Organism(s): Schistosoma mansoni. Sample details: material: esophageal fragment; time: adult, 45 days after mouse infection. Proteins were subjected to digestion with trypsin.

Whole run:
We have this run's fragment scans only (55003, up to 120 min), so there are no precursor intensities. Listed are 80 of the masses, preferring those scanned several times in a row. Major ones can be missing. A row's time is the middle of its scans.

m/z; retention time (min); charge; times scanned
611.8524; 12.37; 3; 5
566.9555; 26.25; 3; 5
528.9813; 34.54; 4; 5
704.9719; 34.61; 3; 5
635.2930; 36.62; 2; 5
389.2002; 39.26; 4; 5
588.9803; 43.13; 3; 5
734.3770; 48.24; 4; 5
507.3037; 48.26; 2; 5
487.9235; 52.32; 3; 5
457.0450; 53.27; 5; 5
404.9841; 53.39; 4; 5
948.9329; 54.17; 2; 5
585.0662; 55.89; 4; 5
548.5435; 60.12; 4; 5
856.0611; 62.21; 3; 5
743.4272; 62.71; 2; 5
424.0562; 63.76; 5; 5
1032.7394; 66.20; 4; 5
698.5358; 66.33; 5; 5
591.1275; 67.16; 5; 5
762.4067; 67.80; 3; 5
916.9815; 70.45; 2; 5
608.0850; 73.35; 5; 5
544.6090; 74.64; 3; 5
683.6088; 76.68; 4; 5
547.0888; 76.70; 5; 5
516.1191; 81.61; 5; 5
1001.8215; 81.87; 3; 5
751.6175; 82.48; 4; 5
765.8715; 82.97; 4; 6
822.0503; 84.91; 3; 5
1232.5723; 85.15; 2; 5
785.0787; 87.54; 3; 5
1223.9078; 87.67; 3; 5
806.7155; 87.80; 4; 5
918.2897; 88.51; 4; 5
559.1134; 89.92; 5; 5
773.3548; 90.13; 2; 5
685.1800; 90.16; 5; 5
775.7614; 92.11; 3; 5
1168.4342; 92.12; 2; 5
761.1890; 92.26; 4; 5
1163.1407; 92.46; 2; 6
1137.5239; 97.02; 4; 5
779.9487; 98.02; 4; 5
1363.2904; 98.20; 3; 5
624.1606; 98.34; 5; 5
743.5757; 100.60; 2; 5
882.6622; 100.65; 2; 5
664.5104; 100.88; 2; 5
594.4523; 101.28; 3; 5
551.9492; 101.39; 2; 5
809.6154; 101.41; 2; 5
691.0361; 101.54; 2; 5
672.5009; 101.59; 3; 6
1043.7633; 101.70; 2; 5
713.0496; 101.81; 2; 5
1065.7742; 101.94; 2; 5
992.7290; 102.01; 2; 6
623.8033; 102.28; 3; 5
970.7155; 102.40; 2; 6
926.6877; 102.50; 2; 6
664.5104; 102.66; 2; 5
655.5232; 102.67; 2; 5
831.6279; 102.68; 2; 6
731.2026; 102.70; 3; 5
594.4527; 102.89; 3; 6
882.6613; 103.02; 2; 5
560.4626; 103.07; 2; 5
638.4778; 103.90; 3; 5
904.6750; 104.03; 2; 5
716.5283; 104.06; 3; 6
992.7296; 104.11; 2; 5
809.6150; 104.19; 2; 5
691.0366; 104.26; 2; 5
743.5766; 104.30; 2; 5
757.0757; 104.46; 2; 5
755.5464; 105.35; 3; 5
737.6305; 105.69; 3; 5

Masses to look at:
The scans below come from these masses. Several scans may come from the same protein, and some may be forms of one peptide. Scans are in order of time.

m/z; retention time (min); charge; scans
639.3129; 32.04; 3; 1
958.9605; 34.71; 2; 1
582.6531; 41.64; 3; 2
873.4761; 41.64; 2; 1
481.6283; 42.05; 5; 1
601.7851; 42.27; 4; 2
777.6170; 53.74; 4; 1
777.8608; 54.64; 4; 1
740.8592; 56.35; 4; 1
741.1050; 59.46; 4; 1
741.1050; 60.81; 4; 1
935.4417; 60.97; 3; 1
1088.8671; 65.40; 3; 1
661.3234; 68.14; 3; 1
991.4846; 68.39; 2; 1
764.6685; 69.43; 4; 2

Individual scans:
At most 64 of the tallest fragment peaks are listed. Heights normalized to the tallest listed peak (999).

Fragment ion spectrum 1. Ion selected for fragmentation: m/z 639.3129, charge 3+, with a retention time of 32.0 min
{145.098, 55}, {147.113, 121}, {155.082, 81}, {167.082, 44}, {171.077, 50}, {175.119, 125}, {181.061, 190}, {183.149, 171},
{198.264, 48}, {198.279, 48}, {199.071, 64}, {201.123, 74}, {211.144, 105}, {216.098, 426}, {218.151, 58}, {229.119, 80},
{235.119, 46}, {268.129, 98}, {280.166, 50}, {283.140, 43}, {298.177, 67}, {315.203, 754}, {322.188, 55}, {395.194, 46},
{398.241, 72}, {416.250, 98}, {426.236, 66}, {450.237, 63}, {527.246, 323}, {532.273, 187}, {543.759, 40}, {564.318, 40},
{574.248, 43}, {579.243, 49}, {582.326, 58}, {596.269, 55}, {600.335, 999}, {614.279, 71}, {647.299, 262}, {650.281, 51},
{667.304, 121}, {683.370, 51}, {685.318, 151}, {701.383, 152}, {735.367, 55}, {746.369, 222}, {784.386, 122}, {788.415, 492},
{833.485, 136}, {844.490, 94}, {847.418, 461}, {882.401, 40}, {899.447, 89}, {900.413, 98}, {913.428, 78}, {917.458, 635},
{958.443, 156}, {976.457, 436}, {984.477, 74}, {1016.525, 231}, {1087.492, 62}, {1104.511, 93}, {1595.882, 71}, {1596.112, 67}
Ranking:
1. SQPLSNDSAVESTPSTPAK	99%
From: LLGL domain-containing protein (A0A5K4FD99)
Peak annotations: y1 147.113, internal PL-CO 183.149, b2-NH3 199.071, y2-NH3 201.123, internal PL 211.144, b2 216.098, y2 218.151, internal VE 229.119, y3-NH3 298.177, y3 315.203, y4-H2O 398.241, y4 416.250, b4 426.236, internal PLSND 527.246, y6-H2O 582.326, y6 600.335, internal PLSNDS 614.279, y7-H2O 683.370, y7 701.383, y8 788.415, b9-H2O 882.401, y9-H2O 899.447, b9 900.413, y9 917.458, y10 1016.525
Apparently also in the isolation window: ATQETVDDLER/2 at m/z 638.81, with y1 175.119, y4 532.273, y5 647.299, y6 746.369, y7 847.418, y8 976.457, y9 1104.511

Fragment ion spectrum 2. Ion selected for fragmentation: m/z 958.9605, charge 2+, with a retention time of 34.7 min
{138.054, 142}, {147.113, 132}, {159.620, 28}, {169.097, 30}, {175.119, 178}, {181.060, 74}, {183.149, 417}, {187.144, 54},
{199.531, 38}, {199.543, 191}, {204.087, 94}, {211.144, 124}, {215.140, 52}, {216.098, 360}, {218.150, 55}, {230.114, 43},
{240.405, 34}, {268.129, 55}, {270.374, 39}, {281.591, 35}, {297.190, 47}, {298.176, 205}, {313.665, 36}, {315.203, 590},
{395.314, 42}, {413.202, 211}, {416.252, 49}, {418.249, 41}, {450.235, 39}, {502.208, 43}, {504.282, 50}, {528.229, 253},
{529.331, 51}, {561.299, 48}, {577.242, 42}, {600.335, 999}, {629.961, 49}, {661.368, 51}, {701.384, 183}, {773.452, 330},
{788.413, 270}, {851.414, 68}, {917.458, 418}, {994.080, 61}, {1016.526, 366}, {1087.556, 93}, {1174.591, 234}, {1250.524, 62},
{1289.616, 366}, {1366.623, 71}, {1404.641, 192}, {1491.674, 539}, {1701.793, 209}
Relative to scan 1, this peptide measures about 0.99 Da heavier. The peaks in common include that scan's y2, y3, y4, y6, y7, y8, y9 and y10.
Ranking:
1. SQPLSN(+0.98)DSAVESTPSTPAK	99%
From: LLGL domain-containing protein (A0A5K4FD99)
Peak annotations: y1 147.113, internal PA 169.097, internal PL-CO 183.149, internal PL 211.144, b2 216.098, y2 218.150, y3-H2O 297.190, y3-NH3 298.176, y3 315.203, internal PLSN(+0.98) 413.202, y4 416.252, internal PLSN(+0.98)D 528.229, y6 600.335, y7 701.384, y8 788.413, y17++ 851.414, y9 917.458, y10 1016.526, y11 1087.556, y12 1174.591, y13 1289.616, y14 1404.641, y15 1491.674

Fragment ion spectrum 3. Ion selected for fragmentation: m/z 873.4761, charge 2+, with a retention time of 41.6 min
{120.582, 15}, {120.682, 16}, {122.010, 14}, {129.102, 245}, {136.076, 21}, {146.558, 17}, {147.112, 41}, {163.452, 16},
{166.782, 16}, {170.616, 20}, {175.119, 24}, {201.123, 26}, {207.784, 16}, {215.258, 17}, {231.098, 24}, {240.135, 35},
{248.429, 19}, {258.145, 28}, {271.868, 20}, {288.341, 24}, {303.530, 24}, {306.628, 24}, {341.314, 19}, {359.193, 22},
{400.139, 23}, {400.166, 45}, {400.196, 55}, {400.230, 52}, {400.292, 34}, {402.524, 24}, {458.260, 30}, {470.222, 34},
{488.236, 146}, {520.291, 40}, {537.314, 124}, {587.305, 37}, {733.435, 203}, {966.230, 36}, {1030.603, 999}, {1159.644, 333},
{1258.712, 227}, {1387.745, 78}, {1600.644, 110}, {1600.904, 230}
Ranking:
1. TEKEVEPSLPVPPAPR	99%
From: LLGL domain-containing protein (A0A5K4FD99)
Peak annotations: y1 175.119, internal SL 201.123, b2 231.098, internal EK-H2O 240.135, internal EK 258.145, b3 359.193, b4-H2O 470.222, b4 488.236, y5-NH3 520.291, y5 537.314, b5 587.305, y7 733.435, y10 1030.603, y11 1159.644, y12 1258.712, y13 1387.745

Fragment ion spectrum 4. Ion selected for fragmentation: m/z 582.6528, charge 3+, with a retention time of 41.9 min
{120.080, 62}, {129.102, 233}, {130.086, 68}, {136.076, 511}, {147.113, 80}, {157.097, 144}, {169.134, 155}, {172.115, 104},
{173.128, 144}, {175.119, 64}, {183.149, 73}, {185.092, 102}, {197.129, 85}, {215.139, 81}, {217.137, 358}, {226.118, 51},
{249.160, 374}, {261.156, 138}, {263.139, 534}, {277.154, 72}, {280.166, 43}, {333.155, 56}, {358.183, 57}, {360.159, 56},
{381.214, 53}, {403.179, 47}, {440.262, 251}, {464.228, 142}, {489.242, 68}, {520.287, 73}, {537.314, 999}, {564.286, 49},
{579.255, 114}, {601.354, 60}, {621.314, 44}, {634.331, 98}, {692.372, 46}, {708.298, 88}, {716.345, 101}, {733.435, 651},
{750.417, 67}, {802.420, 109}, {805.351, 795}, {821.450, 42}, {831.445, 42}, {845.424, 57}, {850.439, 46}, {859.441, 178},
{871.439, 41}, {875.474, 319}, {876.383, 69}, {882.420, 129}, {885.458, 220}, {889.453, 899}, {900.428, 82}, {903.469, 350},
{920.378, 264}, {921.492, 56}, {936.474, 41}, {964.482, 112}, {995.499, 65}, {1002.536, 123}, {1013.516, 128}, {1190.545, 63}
Same neutral mass as scan 3, at another charge and at about the same time. Shared peaks include that scan's y1, y5 and y7.
Ranking:
1. TEKEVEPSLPVPPAPR	90%
From: LLGL domain-containing protein (A0A5K4FD99)
Peak annotations: y1 175.119, y4 440.262, y5-NH3 520.287, y5 537.314, b6 716.345, y7 733.435, b8-H2O 882.420, b8 900.428, b9-H2O 995.499, b9 1013.516
Apparently also in the isolation window: YLSNRPATPF/2 at m/z 583.30, with y2 263.139, b2 277.154, b5 634.331, b7 802.420, y8 889.453, b8 903.469, y9 1002.536

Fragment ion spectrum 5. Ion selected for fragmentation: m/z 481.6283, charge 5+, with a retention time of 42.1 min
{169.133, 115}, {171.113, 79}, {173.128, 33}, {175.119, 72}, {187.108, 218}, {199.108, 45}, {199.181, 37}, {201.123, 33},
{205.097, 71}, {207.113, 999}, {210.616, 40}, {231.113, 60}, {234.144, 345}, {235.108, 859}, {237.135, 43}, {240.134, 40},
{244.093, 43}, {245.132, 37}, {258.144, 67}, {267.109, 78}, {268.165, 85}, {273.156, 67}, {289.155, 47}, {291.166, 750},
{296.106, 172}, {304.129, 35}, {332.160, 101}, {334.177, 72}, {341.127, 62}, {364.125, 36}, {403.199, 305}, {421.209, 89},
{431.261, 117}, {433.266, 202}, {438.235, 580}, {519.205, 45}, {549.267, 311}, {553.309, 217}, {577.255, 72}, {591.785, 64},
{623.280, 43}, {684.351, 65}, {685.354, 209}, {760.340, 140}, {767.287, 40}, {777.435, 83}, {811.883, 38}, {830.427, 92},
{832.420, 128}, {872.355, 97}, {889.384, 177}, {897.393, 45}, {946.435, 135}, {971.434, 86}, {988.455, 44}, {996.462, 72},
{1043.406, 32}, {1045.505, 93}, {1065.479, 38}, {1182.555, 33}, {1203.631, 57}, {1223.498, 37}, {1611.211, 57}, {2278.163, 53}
Ranking:
1. YAVSVLQDHEHHVC(+57.02)YQFGSK	90%
From: LLGL domain-containing protein (A0A5K4FD99)
Peak annotations: internal AV 171.113, internal VS 187.108, internal FG 205.097, a2 207.113, y4-H2O++ 210.616, y2 234.144, b2 235.108, internal HV 237.135, internal AVS-H2O 240.134, internal QD 244.093, internal AVS 258.144, internal HE 267.109, y3-H2O 273.156, y3 291.166, b3 334.177, b4-H2O 403.199, b4 421.209, y4 438.235, y5-NH3 549.267, y10-NH3++ 623.280, y7-NH3 872.355, y7 889.384, y8-NH3 971.434, y8 988.455

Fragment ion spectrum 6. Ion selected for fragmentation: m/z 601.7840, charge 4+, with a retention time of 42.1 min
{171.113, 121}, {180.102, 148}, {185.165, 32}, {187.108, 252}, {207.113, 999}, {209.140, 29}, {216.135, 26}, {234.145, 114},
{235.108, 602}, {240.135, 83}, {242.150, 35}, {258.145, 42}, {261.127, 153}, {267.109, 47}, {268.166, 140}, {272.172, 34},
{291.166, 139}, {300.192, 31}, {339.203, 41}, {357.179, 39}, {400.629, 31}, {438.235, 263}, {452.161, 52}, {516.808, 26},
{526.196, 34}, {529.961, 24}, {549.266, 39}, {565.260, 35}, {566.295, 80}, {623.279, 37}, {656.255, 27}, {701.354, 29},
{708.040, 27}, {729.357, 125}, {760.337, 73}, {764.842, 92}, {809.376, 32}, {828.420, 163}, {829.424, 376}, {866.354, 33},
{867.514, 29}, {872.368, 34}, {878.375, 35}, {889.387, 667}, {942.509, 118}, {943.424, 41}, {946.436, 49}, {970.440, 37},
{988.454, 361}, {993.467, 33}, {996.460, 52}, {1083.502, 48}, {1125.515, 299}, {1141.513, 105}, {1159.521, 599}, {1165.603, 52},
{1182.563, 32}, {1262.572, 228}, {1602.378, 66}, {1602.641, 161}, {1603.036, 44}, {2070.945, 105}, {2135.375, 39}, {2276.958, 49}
The same neutral mass as scan 5, at another charge and at about the same time. Recurring here: that scan's b2, y2, y3, y4, y7 and y8.
Ranking:
1. YAVSVLQDHEHHVC(+57.02)YQFGSK	99%
From: LLGL domain-containing protein (A0A5K4FD99)
Peak annotations: internal AV 171.113, internal VS 187.108, a2 207.113, y2-H2O 216.135, y2 234.145, b2 235.108, internal AVS-H2O 240.135, internal LQ 242.150, internal AVS 258.145, internal HE 267.109, y3 291.166, internal SVL 300.192, internal LQD 357.179, y4 438.235, internal C(+57.02)YQ 452.161, y5-NH3 549.266, y5 566.295, y10-NH3++ 623.279, y6 729.357, y12++ 764.842, y7-NH3 872.368, y7 889.387, y8-H2O 970.440, y8 988.454, y9 1125.515, y10 1262.572, y17 2070.945

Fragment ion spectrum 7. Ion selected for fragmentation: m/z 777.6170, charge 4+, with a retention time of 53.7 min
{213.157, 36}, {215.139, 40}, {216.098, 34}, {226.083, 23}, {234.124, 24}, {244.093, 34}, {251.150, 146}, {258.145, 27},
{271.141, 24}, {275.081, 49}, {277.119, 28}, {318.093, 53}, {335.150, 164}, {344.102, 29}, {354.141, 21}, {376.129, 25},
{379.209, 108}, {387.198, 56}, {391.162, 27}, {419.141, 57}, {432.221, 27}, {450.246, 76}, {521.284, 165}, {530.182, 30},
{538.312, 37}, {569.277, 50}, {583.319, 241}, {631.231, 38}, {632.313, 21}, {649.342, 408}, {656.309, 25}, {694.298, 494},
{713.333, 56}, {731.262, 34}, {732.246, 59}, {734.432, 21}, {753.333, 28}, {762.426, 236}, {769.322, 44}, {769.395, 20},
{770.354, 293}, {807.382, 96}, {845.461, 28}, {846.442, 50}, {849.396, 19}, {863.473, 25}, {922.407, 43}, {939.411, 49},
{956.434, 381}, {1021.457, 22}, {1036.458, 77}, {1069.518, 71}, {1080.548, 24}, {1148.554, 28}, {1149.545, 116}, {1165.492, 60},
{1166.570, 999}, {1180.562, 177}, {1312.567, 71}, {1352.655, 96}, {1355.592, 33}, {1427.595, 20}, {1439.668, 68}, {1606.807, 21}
Ranking:
1. LHQAAQITSDDITNC(+57.02)SWPIWGGSHNGNK	99%
From: LLGL domain-containing protein (A0A5K4FD99)
Peak annotations: internal IT 215.139, internal TN 216.098, b2 251.150, internal QAA 271.141, internal NC(+57.02) 275.081, internal SDD 318.093, internal TNC(+57.02) 376.129, b3 379.209, internal TSDD 419.141, y4 432.221, b4 450.246, b5 521.284, y5 569.277, b6-NH3 632.313, b6 649.342, y6 656.309, y7 713.333, a7 734.432, y8-NH3 753.333, b7 762.426, y8 770.354, b8-H2O 845.461, b8-NH3 846.442, b8 863.473, y9-NH3 939.411, y9 956.434, y10 1069.518, y11-H2O 1148.554, y11-NH3 1149.545, y11 1166.570, b11 1180.562, y12 1352.655

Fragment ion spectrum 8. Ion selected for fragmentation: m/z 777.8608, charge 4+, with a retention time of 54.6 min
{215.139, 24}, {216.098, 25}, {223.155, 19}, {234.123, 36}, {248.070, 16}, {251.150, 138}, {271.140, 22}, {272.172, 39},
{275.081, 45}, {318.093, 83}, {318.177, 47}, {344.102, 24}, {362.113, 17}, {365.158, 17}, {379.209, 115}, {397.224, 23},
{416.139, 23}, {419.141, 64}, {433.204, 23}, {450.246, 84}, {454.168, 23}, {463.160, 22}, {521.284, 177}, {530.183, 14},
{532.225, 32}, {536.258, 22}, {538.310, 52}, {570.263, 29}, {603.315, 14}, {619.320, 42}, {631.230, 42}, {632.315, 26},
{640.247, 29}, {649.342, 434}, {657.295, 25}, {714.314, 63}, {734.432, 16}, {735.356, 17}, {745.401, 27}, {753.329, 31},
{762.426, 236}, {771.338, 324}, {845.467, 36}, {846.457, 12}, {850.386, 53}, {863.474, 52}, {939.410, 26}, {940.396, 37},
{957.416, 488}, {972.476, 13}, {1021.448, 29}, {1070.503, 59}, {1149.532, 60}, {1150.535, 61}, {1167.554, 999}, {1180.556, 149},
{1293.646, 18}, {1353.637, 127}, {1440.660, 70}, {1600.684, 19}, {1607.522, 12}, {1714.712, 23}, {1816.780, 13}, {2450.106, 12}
Compared with scan 7, this peptide measures about 0.98 Da heavier. Shared peaks include scan 7's b2, b3, b4, b5, b6, b7, b8 and b11. Moved by the same mass: scan 7's y4 to 433.204, y5 to 570.263, y6 to 657.295, y7 to 714.314, y8 to 771.338.
Ranking:
1. LHQAAQITSDDITNC(+57.02)SWPIWGGSHN(+0.98)GNK	98%
From: LLGL domain-containing protein (A0A5K4FD99)
Peak annotations: internal IT 215.139, internal TN 216.098, a2 223.155, internal C(+57.02)S 248.070, b2 251.150, internal QAA 271.140, internal NC(+57.02) 275.081, internal SDD 318.093, y3 318.177, internal NC(+57.02)S-H2O 344.102, internal NC(+57.02)S 362.113, b3 379.209, internal WPI 397.224, internal TSDD 419.141, y4 433.204, b4 450.246, internal TNC(+57.02)S 463.160, b5 521.284, y5 570.263, b6-NH3 632.315, b6 649.342, y6 657.295, y7 714.314, a7 734.432, b7-NH3 745.401, y8-H2O 753.329, b7 762.426, y8 771.338, b8-H2O 845.467, b8 863.474, y9-H2O 939.410, y9-NH3 940.396, y9 957.416, y10 1070.503, y11-NH3 1150.535, y11 1167.554, b11 1180.556, b12 1293.646, y12 1353.637, y13 1440.660, y14 1600.684

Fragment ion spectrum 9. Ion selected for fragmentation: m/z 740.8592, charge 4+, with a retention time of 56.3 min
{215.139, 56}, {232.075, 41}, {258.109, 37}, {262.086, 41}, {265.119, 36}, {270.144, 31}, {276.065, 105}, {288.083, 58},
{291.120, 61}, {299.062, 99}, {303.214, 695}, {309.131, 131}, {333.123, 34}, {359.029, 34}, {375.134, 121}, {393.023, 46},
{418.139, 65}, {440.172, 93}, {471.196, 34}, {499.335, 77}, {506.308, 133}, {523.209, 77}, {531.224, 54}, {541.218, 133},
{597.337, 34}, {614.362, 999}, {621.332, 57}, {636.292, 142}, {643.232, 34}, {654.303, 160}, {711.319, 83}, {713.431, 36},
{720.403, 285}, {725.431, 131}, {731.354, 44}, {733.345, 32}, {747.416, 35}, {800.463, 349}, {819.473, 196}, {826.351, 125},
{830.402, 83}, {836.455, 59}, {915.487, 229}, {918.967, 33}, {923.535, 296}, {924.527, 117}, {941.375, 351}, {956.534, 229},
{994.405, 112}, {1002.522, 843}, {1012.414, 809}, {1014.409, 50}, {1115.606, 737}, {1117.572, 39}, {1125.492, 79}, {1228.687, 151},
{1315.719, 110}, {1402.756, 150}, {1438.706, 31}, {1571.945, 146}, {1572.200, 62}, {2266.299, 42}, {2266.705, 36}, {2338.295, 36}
Ranking:
1. NGHMTLGDDALTAC(+57.02)TSSIISDSVPVDKR	99%
From: LLGL domain-containing protein (A0A5K4FD99)
Peak annotations: internal TL 215.139, internal AC(+57.02) 232.075, internal C(+57.02)T 262.086, internal GDD 288.083, b3-H2O 291.120, y2 303.214, b3 309.131, internal TAC(+57.02) 333.123, b4 440.172, b9++ 471.196, b5-H2O 523.209, b5 541.218, y5-NH3 597.337, y5 614.362, b6-H2O 636.292, b6 654.303, b7 711.319, y6 713.431, y7 800.463, b8 826.351, y8 915.487, b9 941.375, b10-H2O 994.405, y9 1002.522, b10 1012.414, y10 1115.606, b11 1125.492, y11 1228.687, y12 1315.719, y13 1402.756

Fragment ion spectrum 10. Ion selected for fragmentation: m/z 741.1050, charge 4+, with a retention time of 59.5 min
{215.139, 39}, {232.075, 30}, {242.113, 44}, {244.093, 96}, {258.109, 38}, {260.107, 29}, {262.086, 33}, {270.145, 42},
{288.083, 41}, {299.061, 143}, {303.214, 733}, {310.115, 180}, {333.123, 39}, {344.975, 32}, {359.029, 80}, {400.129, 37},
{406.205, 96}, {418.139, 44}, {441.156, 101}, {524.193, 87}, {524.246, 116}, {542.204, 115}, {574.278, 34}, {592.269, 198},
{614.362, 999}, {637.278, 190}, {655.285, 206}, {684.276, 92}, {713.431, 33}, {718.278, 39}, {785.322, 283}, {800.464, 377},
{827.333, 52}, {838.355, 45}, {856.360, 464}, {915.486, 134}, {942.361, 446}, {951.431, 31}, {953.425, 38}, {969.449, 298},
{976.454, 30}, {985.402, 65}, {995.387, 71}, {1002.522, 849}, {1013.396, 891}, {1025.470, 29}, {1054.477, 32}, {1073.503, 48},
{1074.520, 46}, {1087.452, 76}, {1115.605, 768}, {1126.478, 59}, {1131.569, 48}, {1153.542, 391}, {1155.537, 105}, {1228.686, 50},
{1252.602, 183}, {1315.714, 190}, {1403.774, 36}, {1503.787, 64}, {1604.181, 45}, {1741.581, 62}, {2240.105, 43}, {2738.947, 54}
Compared with scan 9, the neutral mass is about 0.98 Da heavier. Shared peaks include scan 9's y5, y6, y7, y8, y9, y10, y11 and y12. Moved by the same mass: that scan's b3 to 310.115, b4 to 441.156, b5 to 542.204, b6 to 655.285, b8 to 827.333.
Ranking:
1. N(+0.98)GHMTLGDDALTAC(+57.02)TSSIISDSVPVDKR	98%
From: LLGL domain-containing protein (A0A5K4FD99)
Peak annotations: internal TL 215.139, internal AC(+57.02) 232.075, internal C(+57.02)T 262.086, internal GDD 288.083, y2 303.214, b3 310.115, internal TAC(+57.02) 333.123, b4 441.156, b5-H2O 524.193, b5 542.204, y5 614.362, b6-H2O 637.278, b6 655.285, y6 713.431, y7 800.464, b8 827.333, y8 915.486, b9 942.361, a10 985.402, b10-H2O 995.387, y9 1002.522, b10 1013.396, y10 1115.605, b11 1126.478, y11 1228.686, y24-NH3++ 1252.602, y12 1315.714, y14 1503.787

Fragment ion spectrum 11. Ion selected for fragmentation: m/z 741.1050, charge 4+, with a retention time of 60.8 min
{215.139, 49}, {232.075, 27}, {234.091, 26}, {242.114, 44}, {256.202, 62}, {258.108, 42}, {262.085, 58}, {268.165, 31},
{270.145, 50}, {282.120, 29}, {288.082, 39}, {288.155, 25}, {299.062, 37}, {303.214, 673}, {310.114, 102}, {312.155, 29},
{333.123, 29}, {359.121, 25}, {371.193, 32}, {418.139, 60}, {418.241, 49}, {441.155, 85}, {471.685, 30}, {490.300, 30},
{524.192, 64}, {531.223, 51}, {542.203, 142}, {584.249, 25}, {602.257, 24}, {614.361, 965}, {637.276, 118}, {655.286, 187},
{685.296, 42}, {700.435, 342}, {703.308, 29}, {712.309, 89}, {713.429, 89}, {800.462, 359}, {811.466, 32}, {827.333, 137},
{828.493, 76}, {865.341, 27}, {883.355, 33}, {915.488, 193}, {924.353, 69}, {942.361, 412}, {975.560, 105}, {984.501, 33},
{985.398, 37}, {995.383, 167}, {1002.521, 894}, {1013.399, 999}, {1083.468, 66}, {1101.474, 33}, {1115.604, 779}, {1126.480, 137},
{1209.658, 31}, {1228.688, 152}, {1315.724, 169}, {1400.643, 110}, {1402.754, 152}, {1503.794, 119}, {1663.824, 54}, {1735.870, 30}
The same precursor as scan 10. The peaks in common include scan 10's y6, y7, y8, y9, y10, y11, y12 and y14.
Ranking:
1. N(+0.98)GHMTLGDDALTAC(+57.02)TSSIISDSVPVDKR	98%
From: LLGL domain-containing protein (A0A5K4FD99)
Peak annotations: internal TL 215.139, internal AC(+57.02) 232.075, internal C(+57.02)T-CO 234.091, internal C(+57.02)T 262.085, internal SSI-H2O 270.145, a3 282.120, internal GDD 288.082, internal SSI 288.155, y2 303.214, b3 310.114, internal PVD 312.155, internal TAC(+57.02) 333.123, internal GDDA 359.121, y3 418.241, b4 441.155, b9++ 471.685, b5-H2O 524.192, b5 542.203, y5 614.361, b6-H2O 637.276, b6 655.286, b7 712.309, y6 713.429, y7 800.462, b8 827.333, y8 915.488, b9-H2O 924.353, b9 942.361, y9-H2O 984.501, a10 985.398, b10-H2O 995.383, y9 1002.521, b10 1013.399, y10 1115.604, b11 1126.480, y11 1228.688, y12 1315.724, y13 1402.754, y14 1503.794, y15 1663.824

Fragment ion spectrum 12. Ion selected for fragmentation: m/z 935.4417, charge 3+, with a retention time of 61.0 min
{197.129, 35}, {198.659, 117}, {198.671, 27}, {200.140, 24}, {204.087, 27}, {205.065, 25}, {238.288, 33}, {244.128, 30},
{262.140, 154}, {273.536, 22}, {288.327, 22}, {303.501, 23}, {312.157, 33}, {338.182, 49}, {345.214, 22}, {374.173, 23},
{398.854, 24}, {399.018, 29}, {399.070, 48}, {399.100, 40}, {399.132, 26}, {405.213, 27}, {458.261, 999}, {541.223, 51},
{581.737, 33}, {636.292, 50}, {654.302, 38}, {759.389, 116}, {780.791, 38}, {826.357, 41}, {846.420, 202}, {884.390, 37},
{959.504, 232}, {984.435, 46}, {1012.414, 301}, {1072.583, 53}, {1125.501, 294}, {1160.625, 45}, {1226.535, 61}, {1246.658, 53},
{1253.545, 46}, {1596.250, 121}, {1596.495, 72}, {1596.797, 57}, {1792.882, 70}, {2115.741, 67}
Compared with scan 9, the neutral mass is about 156.10 Da lighter. Recurring here: scan 9's b5, b6, b8, b10 and b11. Moved by the same mass: scan 9's y5 to 458.261 (y4 here), y8 to 759.389 (y7 here), y9 to 846.420 (y8 here), y10 to 959.504 (y9 here), y11 to 1072.583 (y10 here).
Ranking:
1. NGHMTLGDDALTAC(+57.02)TSSIISDSVPVDK	99%
From: LLGL domain-containing protein (A0A5K4FD99)
Peak annotations: internal VP 197.129, y2-H2O 244.128, y2 262.140, internal PVD 312.157, y4 458.261, b5 541.223, b6-H2O 636.292, b6 654.302, y7 759.389, b8 826.357, y8 846.420, y9 959.504, b10 1012.414, y10 1072.583, b11 1125.501, b12 1226.535, y12 1246.658, y17 1792.882

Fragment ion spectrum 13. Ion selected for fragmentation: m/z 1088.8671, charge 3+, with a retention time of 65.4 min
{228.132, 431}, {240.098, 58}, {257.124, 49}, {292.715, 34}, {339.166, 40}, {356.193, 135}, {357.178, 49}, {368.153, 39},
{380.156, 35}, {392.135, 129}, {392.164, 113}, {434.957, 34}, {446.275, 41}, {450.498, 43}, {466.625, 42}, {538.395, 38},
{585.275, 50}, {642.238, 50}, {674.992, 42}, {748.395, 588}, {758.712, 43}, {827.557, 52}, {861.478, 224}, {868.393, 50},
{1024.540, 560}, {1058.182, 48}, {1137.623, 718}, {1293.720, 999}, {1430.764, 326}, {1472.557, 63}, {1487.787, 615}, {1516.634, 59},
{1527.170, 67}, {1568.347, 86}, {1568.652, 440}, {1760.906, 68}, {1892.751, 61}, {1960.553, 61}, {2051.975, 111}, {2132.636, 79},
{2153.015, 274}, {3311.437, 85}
Ranking:
1. VQQTGEQDLITC(+57.02)MC(+57.02)LGHGVIYIGSASGTLR	90%
From: LLGL domain-containing protein (A0A5K4FD99)
Peak annotations: b2 228.132, internal QQ 257.124, b3-NH3 339.166, b3 356.193, internal QDL 357.178, y4 446.275, y8 748.395, y9 861.478, b8-H2O 868.393, y10 1024.540, y11 1137.623, y13 1293.720, y14 1430.764, y15 1487.787, y17 1760.906, y19 2051.975, y20 2153.015

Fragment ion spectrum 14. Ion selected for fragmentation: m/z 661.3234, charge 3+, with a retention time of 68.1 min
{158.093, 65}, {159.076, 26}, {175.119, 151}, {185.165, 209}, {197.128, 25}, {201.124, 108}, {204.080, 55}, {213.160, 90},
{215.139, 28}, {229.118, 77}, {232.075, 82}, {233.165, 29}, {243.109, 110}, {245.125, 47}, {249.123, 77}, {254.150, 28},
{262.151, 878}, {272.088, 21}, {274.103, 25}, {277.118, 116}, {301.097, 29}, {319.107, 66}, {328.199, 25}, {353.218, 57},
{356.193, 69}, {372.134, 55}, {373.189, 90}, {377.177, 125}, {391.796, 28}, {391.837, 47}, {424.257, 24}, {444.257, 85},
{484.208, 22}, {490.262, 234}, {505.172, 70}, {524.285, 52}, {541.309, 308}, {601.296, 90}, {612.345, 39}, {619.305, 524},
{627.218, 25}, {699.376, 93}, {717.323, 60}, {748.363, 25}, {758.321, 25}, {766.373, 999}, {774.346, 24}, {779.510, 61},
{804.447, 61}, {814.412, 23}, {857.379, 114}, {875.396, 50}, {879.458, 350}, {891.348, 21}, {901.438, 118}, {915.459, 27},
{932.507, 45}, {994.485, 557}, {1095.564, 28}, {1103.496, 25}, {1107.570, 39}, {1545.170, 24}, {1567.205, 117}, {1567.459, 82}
Ranking:
1. IVC(+57.02)ASADGTLDLFELDSR	99%
From: LLGL domain-containing protein (A0A5K4FD99)
Peak annotations: y1-NH3 158.093, internal AS 159.076, y1 175.119, a2 185.165, internal TL-H2O 197.128, internal LD-CO 201.124, internal C(+57.02)A-CO 204.080, b2 213.160, internal TL 215.139, internal LD 229.118, internal C(+57.02)A 232.075, y2-NH3 245.125, internal FE-CO 249.123, y2 262.151, internal SAD 274.103, internal FE 277.118, internal C(+57.02)AS-H2O 301.097, internal C(+57.02)AS 319.107, b3 373.189, y3 377.177, y4 490.262, y5-H2O 601.296, y5 619.305, b7 717.323, y6-H2O 748.363, y6 766.373, b8 774.346, b9-H2O 857.379, b9 875.396, y7 879.458, y8 994.485, b11 1103.496, y9 1107.570
Apparently also in the isolation window: GANLIYFSLVSDSAPPTAR/3 at m/z 660.35, with b3 243.109, b4 356.193, y4 444.257, y5 541.309, y6 612.345, y7 699.376, y9 901.438

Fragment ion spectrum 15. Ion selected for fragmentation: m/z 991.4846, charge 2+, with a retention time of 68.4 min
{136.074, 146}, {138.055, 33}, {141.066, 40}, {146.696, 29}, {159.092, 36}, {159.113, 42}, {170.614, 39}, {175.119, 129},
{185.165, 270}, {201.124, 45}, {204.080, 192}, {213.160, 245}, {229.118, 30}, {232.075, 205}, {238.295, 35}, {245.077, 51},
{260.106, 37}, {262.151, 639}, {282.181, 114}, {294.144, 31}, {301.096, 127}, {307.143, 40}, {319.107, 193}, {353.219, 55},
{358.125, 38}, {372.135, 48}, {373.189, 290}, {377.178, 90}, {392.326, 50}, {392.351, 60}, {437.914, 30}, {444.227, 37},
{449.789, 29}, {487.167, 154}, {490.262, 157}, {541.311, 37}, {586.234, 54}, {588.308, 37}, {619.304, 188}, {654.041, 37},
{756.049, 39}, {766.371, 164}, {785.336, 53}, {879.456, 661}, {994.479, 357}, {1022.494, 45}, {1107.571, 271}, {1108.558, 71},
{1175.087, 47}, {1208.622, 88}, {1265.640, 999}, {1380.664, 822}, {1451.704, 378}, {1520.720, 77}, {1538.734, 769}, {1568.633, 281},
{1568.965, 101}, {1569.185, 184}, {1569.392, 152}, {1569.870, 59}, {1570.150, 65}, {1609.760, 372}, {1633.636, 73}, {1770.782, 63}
Same neutral mass as scan 14, in a different charge state and at about the same time. Shared peaks include that scan's y2, y3, y4, y5, y6, y7, y8 and y9.
Ranking:
1. IVC(+57.02)ASADGTLDLFELDSR	99%
From: LLGL domain-containing protein (A0A5K4FD99)
Peak annotations: y1 175.119, a2 185.165, internal LD-CO 201.124, internal C(+57.02)A-CO 204.080, b2 213.160, internal LD 229.118, internal C(+57.02)A 232.075, internal VC(+57.02) 260.106, y2 262.151, internal C(+57.02)AS-H2O 301.096, internal C(+57.02)AS 319.107, b3 373.189, y3 377.178, b4 444.227, y4 490.262, y5 619.304, y6 766.371, y7 879.456, y8 994.479, y9 1107.571, y10 1208.622, y11 1265.640, y12 1380.664, y13 1451.704, y14-H2O 1520.720, y14 1538.734, y15 1609.760

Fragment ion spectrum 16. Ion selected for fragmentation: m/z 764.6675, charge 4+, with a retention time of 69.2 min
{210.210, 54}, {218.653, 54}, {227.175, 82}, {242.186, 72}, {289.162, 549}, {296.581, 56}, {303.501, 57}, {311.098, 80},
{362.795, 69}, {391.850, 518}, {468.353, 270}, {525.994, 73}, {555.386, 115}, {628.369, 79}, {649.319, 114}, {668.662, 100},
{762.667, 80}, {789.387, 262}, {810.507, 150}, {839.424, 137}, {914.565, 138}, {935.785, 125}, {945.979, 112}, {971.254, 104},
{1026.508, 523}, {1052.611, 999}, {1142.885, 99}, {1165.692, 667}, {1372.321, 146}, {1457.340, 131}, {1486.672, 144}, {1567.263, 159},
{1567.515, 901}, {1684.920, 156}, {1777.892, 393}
Ranking:
1. KILISPSANAGLLTVFC(+57.02)GGLPRPQFENR	90%
From: LLGL domain-containing protein (A0A5K4FD99)
Peak annotations: internal IL 227.175, b2 242.186, y2 289.162, b4 468.353, b5 555.386, y13++ 789.387, b8 810.507, y16++ 945.979, y8-NH3 1026.508, b11 1052.611, b12 1165.692, y15 1777.892

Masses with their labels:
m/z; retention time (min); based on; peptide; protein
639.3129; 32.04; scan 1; SQPLSNDSAVESTPSTPAK; LLGL domain-containing protein (A0A5K4FD99)
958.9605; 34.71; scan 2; SQPLSN(+0.98)DSAVESTPSTPAK; LLGL domain-containing protein (A0A5K4FD99)
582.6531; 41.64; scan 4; TEKEVEPSLPVPPAPR; LLGL domain-containing protein (A0A5K4FD99)
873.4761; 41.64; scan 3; TEKEVEPSLPVPPAPR; LLGL domain-containing protein (A0A5K4FD99)
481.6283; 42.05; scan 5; YAVSVLQDHEHHVC(+57.02)YQFGSK; LLGL domain-containing protein (A0A5K4FD99)
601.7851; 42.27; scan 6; YAVSVLQDHEHHVC(+57.02)YQFGSK; LLGL domain-containing protein (A0A5K4FD99)
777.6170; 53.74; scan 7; LHQAAQITSDDITNC(+57.02)SWPIWGGSHNGNK; LLGL domain-containing protein (A0A5K4FD99)
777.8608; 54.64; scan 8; LHQAAQITSDDITNC(+57.02)SWPIWGGSHN(+0.98)GNK; LLGL domain-containing protein (A0A5K4FD99)
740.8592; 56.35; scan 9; NGHMTLGDDALTAC(+57.02)TSSIISDSVPVDKR; LLGL domain-containing protein (A0A5K4FD99)
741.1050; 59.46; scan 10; N(+0.98)GHMTLGDDALTAC(+57.02)TSSIISDSVPVDKR; LLGL domain-containing protein (A0A5K4FD99)
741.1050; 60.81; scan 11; N(+0.98)GHMTLGDDALTAC(+57.02)TSSIISDSVPVDKR; LLGL domain-containing protein (A0A5K4FD99)
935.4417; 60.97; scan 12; NGHMTLGDDALTAC(+57.02)TSSIISDSVPVDK; LLGL domain-containing protein (A0A5K4FD99)
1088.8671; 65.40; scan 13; VQQTGEQDLITC(+57.02)MC(+57.02)LGHGVIYIGSASGTLR; LLGL domain-containing protein (A0A5K4FD99)
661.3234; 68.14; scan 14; IVC(+57.02)ASADGTLDLFELDSR; LLGL domain-containing protein (A0A5K4FD99)
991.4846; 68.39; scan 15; IVC(+57.02)ASADGTLDLFELDSR; LLGL domain-containing protein (A0A5K4FD99)
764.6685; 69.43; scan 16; KILISPSANAGLLTVFC(+57.02)GGLPRPQFENR; LLGL domain-containing protein (A0A5K4FD99)

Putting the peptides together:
- Scans 1, 2, 3, 4, 5, 6, 7, 8, 9, 10, 11, 12, 13, 14, 15 and 16: 9 peptides of LLGL domain-containing protein (A0A5K4FD99). These scans cover residues 103-120, 132-161, 167-194, 290-308, 333-348, 424-471 and 557-584 of its 1431 residues.